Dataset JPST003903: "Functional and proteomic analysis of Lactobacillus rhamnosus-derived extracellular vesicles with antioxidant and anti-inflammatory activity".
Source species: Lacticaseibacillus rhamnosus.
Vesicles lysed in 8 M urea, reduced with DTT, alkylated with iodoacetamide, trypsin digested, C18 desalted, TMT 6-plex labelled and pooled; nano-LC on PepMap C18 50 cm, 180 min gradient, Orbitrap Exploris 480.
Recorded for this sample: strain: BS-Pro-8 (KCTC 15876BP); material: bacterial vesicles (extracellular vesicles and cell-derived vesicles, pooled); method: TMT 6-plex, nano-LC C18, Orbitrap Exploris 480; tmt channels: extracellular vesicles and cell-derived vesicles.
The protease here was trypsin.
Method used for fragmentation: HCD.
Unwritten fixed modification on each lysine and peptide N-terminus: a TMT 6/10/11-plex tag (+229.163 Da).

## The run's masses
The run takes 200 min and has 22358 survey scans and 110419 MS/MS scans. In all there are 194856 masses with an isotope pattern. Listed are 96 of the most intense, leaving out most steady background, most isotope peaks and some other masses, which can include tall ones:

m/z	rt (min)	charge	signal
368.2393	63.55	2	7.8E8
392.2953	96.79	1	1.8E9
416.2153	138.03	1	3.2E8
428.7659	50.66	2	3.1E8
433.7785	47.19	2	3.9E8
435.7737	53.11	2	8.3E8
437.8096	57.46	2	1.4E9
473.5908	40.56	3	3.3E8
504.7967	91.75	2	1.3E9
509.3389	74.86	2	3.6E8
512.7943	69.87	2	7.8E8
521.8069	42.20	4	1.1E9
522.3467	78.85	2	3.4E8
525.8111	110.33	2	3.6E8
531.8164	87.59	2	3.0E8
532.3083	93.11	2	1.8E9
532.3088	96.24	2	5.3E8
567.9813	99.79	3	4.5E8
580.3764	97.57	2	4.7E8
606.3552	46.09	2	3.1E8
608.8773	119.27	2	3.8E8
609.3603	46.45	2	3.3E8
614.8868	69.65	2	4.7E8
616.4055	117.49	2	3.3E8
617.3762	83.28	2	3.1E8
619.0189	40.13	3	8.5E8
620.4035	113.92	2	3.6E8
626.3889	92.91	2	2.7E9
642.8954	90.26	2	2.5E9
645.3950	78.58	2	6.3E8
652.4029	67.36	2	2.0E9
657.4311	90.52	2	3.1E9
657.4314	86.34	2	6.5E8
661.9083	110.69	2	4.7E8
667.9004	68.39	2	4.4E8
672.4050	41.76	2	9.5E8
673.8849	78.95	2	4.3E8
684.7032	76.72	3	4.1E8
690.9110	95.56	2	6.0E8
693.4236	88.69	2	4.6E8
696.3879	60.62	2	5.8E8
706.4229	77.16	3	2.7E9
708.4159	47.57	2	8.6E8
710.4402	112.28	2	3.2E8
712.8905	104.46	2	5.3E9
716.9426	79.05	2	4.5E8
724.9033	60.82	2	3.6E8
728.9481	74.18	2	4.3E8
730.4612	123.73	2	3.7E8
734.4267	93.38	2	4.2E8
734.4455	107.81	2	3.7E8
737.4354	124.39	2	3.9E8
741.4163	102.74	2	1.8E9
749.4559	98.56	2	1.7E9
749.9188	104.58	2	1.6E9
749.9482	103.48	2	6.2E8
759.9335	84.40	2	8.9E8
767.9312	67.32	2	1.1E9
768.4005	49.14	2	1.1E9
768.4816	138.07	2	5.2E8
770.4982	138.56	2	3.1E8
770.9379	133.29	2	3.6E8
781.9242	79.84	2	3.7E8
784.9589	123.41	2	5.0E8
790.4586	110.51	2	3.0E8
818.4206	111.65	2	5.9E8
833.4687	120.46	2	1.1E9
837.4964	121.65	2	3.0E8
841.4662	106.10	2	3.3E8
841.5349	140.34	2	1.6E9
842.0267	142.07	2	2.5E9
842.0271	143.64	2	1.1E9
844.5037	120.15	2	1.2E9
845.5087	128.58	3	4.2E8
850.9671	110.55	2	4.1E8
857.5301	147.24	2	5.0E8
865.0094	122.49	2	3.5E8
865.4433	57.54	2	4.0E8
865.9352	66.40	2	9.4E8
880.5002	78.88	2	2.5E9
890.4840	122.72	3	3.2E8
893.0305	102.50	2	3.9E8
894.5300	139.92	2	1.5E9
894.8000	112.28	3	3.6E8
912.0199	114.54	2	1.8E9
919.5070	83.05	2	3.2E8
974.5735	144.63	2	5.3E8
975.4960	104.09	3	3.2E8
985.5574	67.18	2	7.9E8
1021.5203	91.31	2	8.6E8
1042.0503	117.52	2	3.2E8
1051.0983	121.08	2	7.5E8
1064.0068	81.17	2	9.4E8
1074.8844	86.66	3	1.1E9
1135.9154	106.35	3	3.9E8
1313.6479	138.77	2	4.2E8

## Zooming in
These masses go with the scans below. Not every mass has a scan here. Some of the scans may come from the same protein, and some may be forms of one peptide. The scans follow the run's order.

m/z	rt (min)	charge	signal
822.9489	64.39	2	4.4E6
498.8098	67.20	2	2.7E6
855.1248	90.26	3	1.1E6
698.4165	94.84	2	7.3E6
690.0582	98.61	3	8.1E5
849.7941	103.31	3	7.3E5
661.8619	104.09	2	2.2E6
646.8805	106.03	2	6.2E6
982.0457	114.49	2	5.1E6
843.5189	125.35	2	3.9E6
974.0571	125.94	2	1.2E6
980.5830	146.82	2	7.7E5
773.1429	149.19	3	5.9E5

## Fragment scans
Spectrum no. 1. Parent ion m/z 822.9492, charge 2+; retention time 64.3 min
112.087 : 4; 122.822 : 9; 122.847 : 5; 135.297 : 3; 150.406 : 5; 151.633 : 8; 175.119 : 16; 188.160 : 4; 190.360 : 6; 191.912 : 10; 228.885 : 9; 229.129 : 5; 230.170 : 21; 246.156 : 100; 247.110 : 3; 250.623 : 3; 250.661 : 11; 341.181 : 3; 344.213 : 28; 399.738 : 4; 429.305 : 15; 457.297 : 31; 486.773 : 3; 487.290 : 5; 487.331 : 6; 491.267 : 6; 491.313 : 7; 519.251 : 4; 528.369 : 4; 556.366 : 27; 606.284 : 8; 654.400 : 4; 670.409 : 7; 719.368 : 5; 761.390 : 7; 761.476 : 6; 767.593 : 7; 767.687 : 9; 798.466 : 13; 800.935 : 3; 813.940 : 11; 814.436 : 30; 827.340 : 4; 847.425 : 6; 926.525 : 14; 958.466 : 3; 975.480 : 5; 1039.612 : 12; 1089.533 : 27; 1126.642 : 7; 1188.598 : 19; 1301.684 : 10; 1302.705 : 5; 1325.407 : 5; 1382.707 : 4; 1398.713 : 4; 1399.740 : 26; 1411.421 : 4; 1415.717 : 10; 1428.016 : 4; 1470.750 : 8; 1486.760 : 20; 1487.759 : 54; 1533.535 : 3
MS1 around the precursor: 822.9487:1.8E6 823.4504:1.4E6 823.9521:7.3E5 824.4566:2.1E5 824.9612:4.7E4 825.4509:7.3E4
Best hit: NLVNQQLSGTDAR, 99%
Source protein: DUF1827 domain-containing protein (BWR10_08645, A0A0D6UEJ6)
Peak assignments: y1 at 175.119, y2 at 246.156, y5 at 519.251, y6 at 606.284, y7 at 719.368, y8 at 847.425, y9 at 975.480, y10 at 1089.533, y11 at 1188.598, y12 at 1301.684, b1 at 344.213, b2 at 457.297, b3 at 556.366, b4 at 670.409, b5 at 798.466, b6 at 926.525, b7 at 1039.612, b8 at 1126.642, b11 at 1399.740, y2-NH3 at 229.129, y9-NH3 at 958.466, b11-NH3 at 1382.707, a2 at 429.305, a3 at 528.369, p-H2O(2+) at 813.940, p-NH3(2+) at 814.436, R-NH3 immonium at 112.087, whole tag at 230.170

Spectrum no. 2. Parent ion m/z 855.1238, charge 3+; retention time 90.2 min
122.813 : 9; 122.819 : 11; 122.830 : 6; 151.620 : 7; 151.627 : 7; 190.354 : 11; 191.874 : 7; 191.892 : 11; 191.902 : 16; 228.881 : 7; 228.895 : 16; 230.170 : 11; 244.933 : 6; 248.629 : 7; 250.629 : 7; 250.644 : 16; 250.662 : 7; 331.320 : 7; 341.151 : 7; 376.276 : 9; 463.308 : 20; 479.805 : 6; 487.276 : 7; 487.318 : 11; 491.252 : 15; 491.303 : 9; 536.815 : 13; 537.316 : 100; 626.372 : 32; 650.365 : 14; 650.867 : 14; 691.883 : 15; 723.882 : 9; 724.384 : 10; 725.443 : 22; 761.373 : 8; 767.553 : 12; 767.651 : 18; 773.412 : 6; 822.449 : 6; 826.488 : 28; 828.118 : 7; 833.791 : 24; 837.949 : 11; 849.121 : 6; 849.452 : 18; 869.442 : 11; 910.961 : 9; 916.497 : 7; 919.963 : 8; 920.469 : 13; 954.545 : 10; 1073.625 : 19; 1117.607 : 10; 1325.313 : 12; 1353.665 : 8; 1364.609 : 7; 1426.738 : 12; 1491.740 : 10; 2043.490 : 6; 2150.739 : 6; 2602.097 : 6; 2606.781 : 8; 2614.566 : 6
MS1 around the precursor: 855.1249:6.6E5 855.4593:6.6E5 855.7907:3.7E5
Best hit: EKLEDPEM[Oxidation]YQTVYSK, 99%
Source protein: S-adenosylmethionine:tRNA ribosyltransferase-isomerase (queA, A0A7Y7QE25)
Peak assignments: y1 at 376.276, y2 at 463.308, y3 at 626.372, y4 at 725.443, y5 at 826.488, y6 at 954.545, y7 at 1117.607, b4(2+) at 479.805, b5 at 1073.625, b5(2+) at 537.316, b7(2+) at 650.365, b8(2+) at 723.882, b10(2+) at 869.442, b11(2+) at 919.963, y10-CH4SO at 1426.738, b11-H2O(2+) at 910.961, p-CH4SO(3+) at 833.791, p-H2O(3+) at 849.121, p-NH3(3+) at 849.452, whole tag at 230.170, b7(2+) M+1 at 650.867, b8(2+) M+1 at 724.384, b11(2+) M+1 at 920.469

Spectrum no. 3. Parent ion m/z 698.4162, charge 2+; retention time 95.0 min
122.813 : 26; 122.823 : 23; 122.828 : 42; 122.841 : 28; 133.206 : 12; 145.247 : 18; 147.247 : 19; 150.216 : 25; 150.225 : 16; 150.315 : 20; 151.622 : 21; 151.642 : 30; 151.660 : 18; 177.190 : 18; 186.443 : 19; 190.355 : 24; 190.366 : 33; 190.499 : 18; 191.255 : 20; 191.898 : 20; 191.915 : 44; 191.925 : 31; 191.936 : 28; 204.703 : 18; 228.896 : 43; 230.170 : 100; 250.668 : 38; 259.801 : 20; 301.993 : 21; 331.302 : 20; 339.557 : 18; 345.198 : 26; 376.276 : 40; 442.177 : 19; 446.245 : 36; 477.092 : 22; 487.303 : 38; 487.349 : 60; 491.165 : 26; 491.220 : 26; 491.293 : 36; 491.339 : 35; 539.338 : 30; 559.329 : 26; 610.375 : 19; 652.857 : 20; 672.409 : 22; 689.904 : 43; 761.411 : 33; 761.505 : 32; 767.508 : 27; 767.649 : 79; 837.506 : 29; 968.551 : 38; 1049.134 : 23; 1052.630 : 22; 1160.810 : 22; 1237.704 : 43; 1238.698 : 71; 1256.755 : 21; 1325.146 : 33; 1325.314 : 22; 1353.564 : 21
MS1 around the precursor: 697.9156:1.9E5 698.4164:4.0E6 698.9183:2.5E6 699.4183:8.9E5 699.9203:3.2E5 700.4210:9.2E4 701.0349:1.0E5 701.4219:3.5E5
Best hit: DTILNAYK, 90%
Source protein: S-adenosylmethionine:tRNA ribosyltransferase-isomerase (queA, A0A7Y7QE25)
Peak assignments: y1 at 376.276, y2 at 539.338, y3 at 610.375, y5 at 837.506, b1 at 345.198, b2 at 446.245, b3 at 559.329, b4 at 672.409, p-NH3(2+) at 689.904, whole tag at 230.170

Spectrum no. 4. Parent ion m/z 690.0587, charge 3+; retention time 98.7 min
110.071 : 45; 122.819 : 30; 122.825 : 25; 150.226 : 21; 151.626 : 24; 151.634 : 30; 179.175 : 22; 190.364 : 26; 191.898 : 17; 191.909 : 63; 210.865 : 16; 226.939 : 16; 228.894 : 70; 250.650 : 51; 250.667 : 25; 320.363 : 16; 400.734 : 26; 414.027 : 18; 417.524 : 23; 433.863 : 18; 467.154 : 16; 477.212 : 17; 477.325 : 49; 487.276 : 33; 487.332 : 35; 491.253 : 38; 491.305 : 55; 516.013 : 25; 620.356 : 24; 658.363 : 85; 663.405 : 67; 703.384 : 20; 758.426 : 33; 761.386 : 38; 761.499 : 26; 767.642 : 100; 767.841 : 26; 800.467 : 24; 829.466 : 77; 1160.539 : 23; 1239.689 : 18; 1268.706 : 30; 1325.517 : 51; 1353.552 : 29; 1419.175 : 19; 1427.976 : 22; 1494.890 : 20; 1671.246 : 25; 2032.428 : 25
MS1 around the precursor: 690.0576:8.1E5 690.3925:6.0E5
Best hit: ELGSAAAPTAGLHWTK, 90%
Source protein: S-adenosylmethionine:tRNA ribosyltransferase-isomerase (queA, A0A7Y7QE25)
Peak assignments: y2 at 477.325, y3 at 663.405, y4 at 800.467, y4(2+) at 400.734, y9(2+) at 620.356, b6 at 758.426, b7 at 829.466, b12 at 1268.706, b13(2+) at 703.384, H immonium at 110.071

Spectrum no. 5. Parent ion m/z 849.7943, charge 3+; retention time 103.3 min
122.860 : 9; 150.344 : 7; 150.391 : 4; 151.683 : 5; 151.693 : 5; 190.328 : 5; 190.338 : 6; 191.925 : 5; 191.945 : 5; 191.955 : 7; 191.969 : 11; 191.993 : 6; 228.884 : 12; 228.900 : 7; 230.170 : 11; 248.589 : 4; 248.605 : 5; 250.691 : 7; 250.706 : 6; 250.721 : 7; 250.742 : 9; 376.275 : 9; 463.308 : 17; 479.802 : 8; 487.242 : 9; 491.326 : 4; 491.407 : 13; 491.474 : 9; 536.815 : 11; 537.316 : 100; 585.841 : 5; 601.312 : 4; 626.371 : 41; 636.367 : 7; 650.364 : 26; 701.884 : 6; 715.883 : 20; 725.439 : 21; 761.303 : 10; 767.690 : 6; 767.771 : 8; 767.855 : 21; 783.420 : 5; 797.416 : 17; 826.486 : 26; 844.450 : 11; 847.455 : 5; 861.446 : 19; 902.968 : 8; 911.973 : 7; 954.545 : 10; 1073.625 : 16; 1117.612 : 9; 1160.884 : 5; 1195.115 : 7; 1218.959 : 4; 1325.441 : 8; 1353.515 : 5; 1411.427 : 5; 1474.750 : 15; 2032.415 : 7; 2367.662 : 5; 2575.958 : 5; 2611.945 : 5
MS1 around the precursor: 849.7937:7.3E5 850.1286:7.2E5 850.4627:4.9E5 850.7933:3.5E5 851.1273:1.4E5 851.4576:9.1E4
Relative to scan 2, the neutral mass is about 15.99 Da lighter. Recurring here: scan 2's b7(2+), y1, y2, y3, y4, y5, y6 and y7. Shifted by that mass, divided by the ion's charge: that scan's b8(2+) to 715.883, b10(2+) to 861.446, b11(2+) to 911.973.
Best hit: EKLEDPEMYQTVYSK, 98%
Source protein: S-adenosylmethionine:tRNA ribosyltransferase-isomerase (queA, A0A7Y7QE25)
Peak assignments: y1 at 376.275, y2 at 463.308, y3 at 626.371, y4 at 725.439, y5 at 826.486, y6 at 954.545, y7 at 1117.612, y10 at 1474.750, b4(2+) at 479.802, b5 at 1073.625, b5(2+) at 537.316, b6(2+) at 585.841, b7(2+) at 650.364, b8(2+) at 715.883, b9(2+) at 797.416, b10(2+) at 861.446, b11(2+) at 911.973, b11-H2O(2+) at 902.968, whole tag at 230.170

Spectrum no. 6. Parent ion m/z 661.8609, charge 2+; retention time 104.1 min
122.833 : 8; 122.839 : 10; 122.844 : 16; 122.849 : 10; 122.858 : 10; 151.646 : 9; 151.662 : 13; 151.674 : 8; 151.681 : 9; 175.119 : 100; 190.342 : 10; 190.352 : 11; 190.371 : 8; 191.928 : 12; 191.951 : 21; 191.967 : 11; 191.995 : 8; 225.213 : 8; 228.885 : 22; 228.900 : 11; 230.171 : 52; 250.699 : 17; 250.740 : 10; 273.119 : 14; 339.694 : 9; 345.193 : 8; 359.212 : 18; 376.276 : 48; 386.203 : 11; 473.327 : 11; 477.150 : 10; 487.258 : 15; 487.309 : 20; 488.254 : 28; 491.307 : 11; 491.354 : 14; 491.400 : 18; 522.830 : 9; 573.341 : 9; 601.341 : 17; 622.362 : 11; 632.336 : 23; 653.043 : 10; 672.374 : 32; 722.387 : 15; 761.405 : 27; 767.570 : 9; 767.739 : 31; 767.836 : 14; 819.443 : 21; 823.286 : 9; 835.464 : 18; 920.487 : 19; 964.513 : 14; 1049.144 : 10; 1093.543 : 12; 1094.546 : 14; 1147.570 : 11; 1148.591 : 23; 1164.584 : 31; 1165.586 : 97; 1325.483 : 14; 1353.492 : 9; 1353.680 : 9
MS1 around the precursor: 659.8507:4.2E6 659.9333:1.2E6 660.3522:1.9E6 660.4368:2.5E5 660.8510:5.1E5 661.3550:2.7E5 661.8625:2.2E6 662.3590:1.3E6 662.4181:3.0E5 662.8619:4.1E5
Best hit: EEIAFTLDR, 99%
Source protein: DUF1827 domain-containing protein (BWR10_08645, A0A0D6UEJ6)
Peak assignments: y1 at 175.119, y6 at 722.387, y7 at 835.464, y8 at 964.513, b1 at 359.212, b2 at 488.254, b3 at 601.341, b4 at 672.374, b5 at 819.443, b6 at 920.487, b8 at 1148.591, y2-NH3 at 273.119, y3-NH3 at 386.203, y4-NH3 at 487.258, a3 at 573.341, whole tag at 230.171

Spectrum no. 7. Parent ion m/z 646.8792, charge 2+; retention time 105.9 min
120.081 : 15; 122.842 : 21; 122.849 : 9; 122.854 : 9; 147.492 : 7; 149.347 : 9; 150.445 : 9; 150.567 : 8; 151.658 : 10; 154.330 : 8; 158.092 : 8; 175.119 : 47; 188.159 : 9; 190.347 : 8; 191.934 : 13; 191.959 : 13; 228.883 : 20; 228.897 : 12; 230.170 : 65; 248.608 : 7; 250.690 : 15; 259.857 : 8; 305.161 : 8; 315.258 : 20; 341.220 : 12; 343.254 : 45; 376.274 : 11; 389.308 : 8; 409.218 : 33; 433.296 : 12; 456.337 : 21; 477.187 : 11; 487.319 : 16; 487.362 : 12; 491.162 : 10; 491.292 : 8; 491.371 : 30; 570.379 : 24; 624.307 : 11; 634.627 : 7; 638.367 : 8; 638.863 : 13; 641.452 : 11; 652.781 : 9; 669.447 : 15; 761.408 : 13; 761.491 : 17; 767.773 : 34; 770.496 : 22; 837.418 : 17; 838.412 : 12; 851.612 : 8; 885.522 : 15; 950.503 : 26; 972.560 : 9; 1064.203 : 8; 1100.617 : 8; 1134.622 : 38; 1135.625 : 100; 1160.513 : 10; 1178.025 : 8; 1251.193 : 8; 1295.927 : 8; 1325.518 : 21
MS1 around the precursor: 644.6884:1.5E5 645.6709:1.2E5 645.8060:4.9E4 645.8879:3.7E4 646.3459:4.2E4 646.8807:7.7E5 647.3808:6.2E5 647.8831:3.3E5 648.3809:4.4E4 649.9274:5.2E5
Best hit: LINVTNSFR, 99%
Source protein: DUF1827 domain-containing protein (BWR10_08645, A0A0D6UEJ6)
Peak assignments: y1 at 175.119, y3 at 409.218, y5 at 624.307, y7 at 837.418, y8 at 950.503, b1 at 343.254, b2 at 456.337, b3 at 570.379, b4 at 669.447, b5 at 770.496, y1-NH3 at 158.092, y2-NH3 at 305.161, b8-H2O at 1100.617, a1 at 315.258, a4 at 641.452, p-NH3(2+) at 638.367, F immonium at 120.081, whole tag at 230.170

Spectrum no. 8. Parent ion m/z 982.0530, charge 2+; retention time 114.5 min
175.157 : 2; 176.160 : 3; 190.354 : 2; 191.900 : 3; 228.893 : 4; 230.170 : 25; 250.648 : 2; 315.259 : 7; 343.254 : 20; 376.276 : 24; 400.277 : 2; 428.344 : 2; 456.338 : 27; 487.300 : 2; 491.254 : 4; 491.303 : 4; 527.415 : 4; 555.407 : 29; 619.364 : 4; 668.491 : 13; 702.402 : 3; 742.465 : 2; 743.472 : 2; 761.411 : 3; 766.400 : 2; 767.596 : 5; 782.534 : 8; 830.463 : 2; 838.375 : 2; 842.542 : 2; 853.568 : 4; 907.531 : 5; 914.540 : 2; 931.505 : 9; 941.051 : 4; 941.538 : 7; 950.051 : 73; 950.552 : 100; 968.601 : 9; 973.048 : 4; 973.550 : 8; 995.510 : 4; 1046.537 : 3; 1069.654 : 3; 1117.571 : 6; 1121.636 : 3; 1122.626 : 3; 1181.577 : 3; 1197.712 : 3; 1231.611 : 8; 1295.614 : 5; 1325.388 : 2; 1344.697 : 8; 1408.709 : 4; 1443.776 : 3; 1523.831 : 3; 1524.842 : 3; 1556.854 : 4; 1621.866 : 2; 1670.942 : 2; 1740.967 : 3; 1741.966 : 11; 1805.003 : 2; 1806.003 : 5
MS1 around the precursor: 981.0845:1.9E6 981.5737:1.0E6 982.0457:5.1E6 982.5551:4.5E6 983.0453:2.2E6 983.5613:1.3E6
Best hit: LLVLNADTGAM[Oxidation]QDK, 99%
Source protein: S-adenosylmethionine:tRNA ribosyltransferase-isomerase (queA, A0A7Y7QE25)
Peak assignments: y1 at 376.276, y2 at 491.303, y3 at 619.364, y4 at 766.400, y7 at 995.510, y9 at 1181.577, y10 at 1295.614, y11 at 1408.709, b1 at 343.254, b2 at 456.338, b3 at 555.407, b4 at 668.491, b5 at 782.534, b6 at 853.568, b7 at 968.601, b8 at 1069.654, b10 at 1197.712, y4-CH4SO at 702.402, y6-CH4SO at 830.463, y7-CH4SO at 931.505, y8-CH4SO at 1046.537, y9-CH4SO at 1117.571, y10-CH4SO at 1231.611, y11-CH4SO at 1344.697, y12-CH4SO at 1443.776, y13-CH4SO at 1556.854, b13-CH4SO at 1523.831, a1 at 315.259, a2 at 428.344, a3 at 527.415, p-CH4SO(2+) at 950.051, p-H2O(2+) at 973.048, p-NH3(2+) at 973.550, whole tag at 230.170, p-CH4SO(2+) M+1 at 950.552, b13-CH4SO M+1 at 1524.842

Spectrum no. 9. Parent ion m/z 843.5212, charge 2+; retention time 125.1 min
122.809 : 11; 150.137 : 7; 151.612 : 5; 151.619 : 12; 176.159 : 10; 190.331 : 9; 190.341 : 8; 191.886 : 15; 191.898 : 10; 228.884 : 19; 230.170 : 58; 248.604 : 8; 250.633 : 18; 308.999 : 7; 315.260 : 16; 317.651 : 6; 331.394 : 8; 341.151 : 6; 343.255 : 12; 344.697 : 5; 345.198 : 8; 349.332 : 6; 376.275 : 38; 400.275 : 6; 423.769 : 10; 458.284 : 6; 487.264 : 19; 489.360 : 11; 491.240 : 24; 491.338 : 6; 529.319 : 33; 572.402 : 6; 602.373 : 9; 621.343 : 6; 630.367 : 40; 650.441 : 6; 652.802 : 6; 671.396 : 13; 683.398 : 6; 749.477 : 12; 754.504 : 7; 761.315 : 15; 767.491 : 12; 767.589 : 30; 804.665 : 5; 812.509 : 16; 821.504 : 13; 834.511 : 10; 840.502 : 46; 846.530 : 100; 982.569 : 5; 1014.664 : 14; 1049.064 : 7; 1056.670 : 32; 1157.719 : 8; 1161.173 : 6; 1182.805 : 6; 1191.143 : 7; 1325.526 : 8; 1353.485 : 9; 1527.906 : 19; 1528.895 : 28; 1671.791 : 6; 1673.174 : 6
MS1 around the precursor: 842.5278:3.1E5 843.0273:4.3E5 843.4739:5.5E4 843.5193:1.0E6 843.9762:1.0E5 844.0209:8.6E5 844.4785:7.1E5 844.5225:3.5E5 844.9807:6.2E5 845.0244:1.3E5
Best hit: LGETPLPPYIK, 99%
Source protein: S-adenosylmethionine:tRNA ribosyltransferase-isomerase (queA, A0A7Y7QE25)
Peak assignments: y1 at 376.275, y2 at 489.360, y4 at 749.477, y5 at 846.530, y5(2+) at 423.769, y7 at 1056.670, y8 at 1157.719, b1 at 343.255, b2 at 400.275, b3 at 529.319, b4 at 630.367, b6 at 840.502, a1 at 315.260, a4 at 602.373, a6 at 812.509, p-H2O(2+) at 834.511, whole tag at 230.170

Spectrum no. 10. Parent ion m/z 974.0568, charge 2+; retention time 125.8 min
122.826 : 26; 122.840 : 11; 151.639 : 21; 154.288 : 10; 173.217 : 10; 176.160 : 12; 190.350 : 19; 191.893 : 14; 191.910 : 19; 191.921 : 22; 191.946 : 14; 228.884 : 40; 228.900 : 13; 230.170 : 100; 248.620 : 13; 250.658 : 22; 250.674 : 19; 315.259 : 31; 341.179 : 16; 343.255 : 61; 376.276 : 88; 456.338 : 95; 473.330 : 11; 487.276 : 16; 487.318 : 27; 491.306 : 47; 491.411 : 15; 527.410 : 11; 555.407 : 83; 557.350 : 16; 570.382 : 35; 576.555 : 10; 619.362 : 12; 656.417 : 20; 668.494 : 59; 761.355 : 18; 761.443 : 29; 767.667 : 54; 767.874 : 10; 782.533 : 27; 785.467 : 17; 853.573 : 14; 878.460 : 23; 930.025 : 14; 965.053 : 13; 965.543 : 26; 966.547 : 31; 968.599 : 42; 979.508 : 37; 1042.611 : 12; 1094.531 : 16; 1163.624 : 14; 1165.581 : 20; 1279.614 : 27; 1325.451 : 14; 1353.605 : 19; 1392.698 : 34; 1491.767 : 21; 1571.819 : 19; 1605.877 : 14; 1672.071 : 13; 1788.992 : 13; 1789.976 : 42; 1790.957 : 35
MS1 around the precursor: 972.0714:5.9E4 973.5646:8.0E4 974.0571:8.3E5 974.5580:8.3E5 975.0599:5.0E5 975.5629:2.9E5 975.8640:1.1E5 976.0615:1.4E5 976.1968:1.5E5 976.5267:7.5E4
Compared with scan 8, this peptide measures about 15.99 Da lighter. Recurring here: scan 8's b3, b4, b5, b6, b7, y1, y2 and y3. Moved by the same mass: that scan's y7 to 979.508, y9 to 1165.581, y10 to 1279.614, y11 to 1392.698.
Best hit: LLVLNADTGAMQDK, 99%
Source protein: S-adenosylmethionine:tRNA ribosyltransferase-isomerase (queA, A0A7Y7QE25)
Peak assignments: y1 at 376.276, y2 at 491.306, y3 at 619.362, y6 at 878.460, y7 at 979.508, y8 at 1094.531, y9 at 1165.581, y10 at 1279.614, y11 at 1392.698, y12 at 1491.767, b1 at 343.255, b2 at 456.338, b3 at 555.407, b4 at 668.494, b5 at 782.533, b6 at 853.573, b7 at 968.599, b13 at 1571.819, a1 at 315.259, a3 at 527.410, p-H2O(2+) at 965.053, p-NH3(2+) at 965.543, whole tag at 230.170

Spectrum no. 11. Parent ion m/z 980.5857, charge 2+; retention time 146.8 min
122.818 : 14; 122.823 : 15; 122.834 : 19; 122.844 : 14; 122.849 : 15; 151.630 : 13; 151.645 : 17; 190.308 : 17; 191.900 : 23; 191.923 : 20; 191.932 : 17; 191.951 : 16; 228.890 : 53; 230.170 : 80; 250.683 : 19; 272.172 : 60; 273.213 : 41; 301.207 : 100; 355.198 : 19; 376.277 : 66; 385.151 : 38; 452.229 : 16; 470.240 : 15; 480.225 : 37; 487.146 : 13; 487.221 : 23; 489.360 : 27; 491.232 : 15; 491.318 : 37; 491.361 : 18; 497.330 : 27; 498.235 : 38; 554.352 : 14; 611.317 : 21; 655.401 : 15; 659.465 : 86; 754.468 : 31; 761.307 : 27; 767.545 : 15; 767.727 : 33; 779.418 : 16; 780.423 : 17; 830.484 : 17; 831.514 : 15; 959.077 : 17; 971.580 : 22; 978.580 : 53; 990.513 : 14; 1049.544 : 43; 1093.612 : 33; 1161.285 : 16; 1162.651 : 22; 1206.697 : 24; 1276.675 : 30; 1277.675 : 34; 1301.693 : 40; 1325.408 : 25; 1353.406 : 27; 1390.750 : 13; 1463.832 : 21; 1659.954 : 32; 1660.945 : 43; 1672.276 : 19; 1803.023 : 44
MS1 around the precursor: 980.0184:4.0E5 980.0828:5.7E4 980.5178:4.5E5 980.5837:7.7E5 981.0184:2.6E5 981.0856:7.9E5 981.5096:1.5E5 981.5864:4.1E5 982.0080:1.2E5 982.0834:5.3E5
Best hit: APVGTVIDFGDGLLK, 99%
Source protein: S-adenosylmethionine:tRNA ribosyltransferase-isomerase (queA, A0A7Y7QE25)
Peak assignments: y1 at 376.277, y2 at 489.360, y4 at 659.465, y6 at 831.514, y7 at 978.580, y8 at 1093.612, y9 at 1206.697, y12 at 1463.832, y14 at 1659.954, y14(2+) at 830.484, b1 at 301.207, b3 at 497.330, b4 at 554.352, b5 at 655.401, b6 at 754.468, b11 at 1301.693, a1 at 273.213, p-H2O(2+) at 971.580, int PVGT at 355.198, whole tag at 230.170, y14 M+1 at 1660.945

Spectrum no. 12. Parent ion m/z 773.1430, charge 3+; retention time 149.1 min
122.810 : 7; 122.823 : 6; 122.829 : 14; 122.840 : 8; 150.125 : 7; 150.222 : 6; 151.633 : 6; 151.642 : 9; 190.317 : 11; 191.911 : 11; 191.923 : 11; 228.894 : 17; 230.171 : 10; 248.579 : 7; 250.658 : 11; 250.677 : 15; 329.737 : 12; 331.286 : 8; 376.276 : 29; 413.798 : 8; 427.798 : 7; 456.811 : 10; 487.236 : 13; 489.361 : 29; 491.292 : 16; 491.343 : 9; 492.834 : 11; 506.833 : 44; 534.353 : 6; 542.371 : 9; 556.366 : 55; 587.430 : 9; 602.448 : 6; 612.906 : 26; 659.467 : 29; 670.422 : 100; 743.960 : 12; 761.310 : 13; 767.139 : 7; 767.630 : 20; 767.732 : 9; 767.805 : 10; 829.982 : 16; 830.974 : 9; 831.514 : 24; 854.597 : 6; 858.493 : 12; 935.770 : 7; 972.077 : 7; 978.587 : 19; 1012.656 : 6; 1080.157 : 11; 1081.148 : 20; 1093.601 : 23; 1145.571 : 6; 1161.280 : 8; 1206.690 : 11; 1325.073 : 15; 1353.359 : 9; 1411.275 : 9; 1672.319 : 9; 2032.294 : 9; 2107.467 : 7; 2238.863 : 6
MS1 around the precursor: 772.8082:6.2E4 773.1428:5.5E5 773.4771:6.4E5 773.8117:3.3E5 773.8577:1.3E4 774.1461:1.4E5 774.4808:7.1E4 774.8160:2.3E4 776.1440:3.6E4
Against scan 11, the neutral mass is about 357.25 Da heavier. Shared peaks include that scan's y1, y2, y4, y6, y7, y8 and y9. Shifted by that mass: scan 11's b3 to 854.597 (b4 here), b5 to 1012.656 (b6 here).
Best hit: KAPVGTVIDFGDGLLK, 99%
Source protein: S-adenosylmethionine:tRNA ribosyltransferase-isomerase (queA, A0A7Y7QE25)
Peak assignments: y1 at 376.276, y2 at 489.361, y3 at 602.448, y4 at 659.467, y6 at 831.514, y7 at 978.587, y8 at 1093.601, y9 at 1206.690, b1 at 587.430, b2(2+) at 329.737, b4 at 854.597, b4(2+) at 427.798, b6 at 1012.656, b6(2+) at 506.833, b7(2+) at 556.366, b8(2+) at 612.906, b9(2+) at 670.422, b10(2+) at 743.960, b12(2+) at 829.982, b13(2+) at 858.493, p-H2O(3+) at 767.139, whole tag at 230.171

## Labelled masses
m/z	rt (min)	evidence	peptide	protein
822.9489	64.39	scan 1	NLVNQQLSGTDAR	DUF1827 domain-containing protein (A0A0D6UEJ6)
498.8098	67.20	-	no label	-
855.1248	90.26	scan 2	EKLEDPEM[Oxidation]YQTVYSK	queA
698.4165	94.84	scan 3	DTILNAYK	queA
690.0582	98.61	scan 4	ELGSAAAPTAGLHWTK	queA
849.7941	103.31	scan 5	EKLEDPEMYQTVYSK	queA
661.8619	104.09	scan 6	EEIAFTLDR	DUF1827 domain-containing protein (A0A0D6UEJ6)
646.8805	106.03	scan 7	LINVTNSFR	DUF1827 domain-containing protein (A0A0D6UEJ6)
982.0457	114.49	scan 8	LLVLNADTGAM[Oxidation]QDK	queA
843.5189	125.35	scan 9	LGETPLPPYIK	queA
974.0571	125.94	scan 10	LLVLNADTGAMQDK	queA
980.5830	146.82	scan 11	APVGTVIDFGDGLLK	queA
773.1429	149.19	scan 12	KAPVGTVIDFGDGLLK	queA

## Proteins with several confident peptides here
- Scans 1, 6 and 7: 3 peptides of DUF1827 domain-containing protein (BWR10_08645, A0A0D6UEJ6). These scans cover residues 3-24 and 59-67 of its 97 residues.
- Scans 2, 3, 4, 5, 8, 9, 10, 11 and 12: 7 peptides of S-adenosylmethionine:tRNA ribosyltransferase-isomerase (queA, A0A7Y7QE25). These scans cover residues 47-60, 120-135, 164-205 and 335-342 of its 361 residues.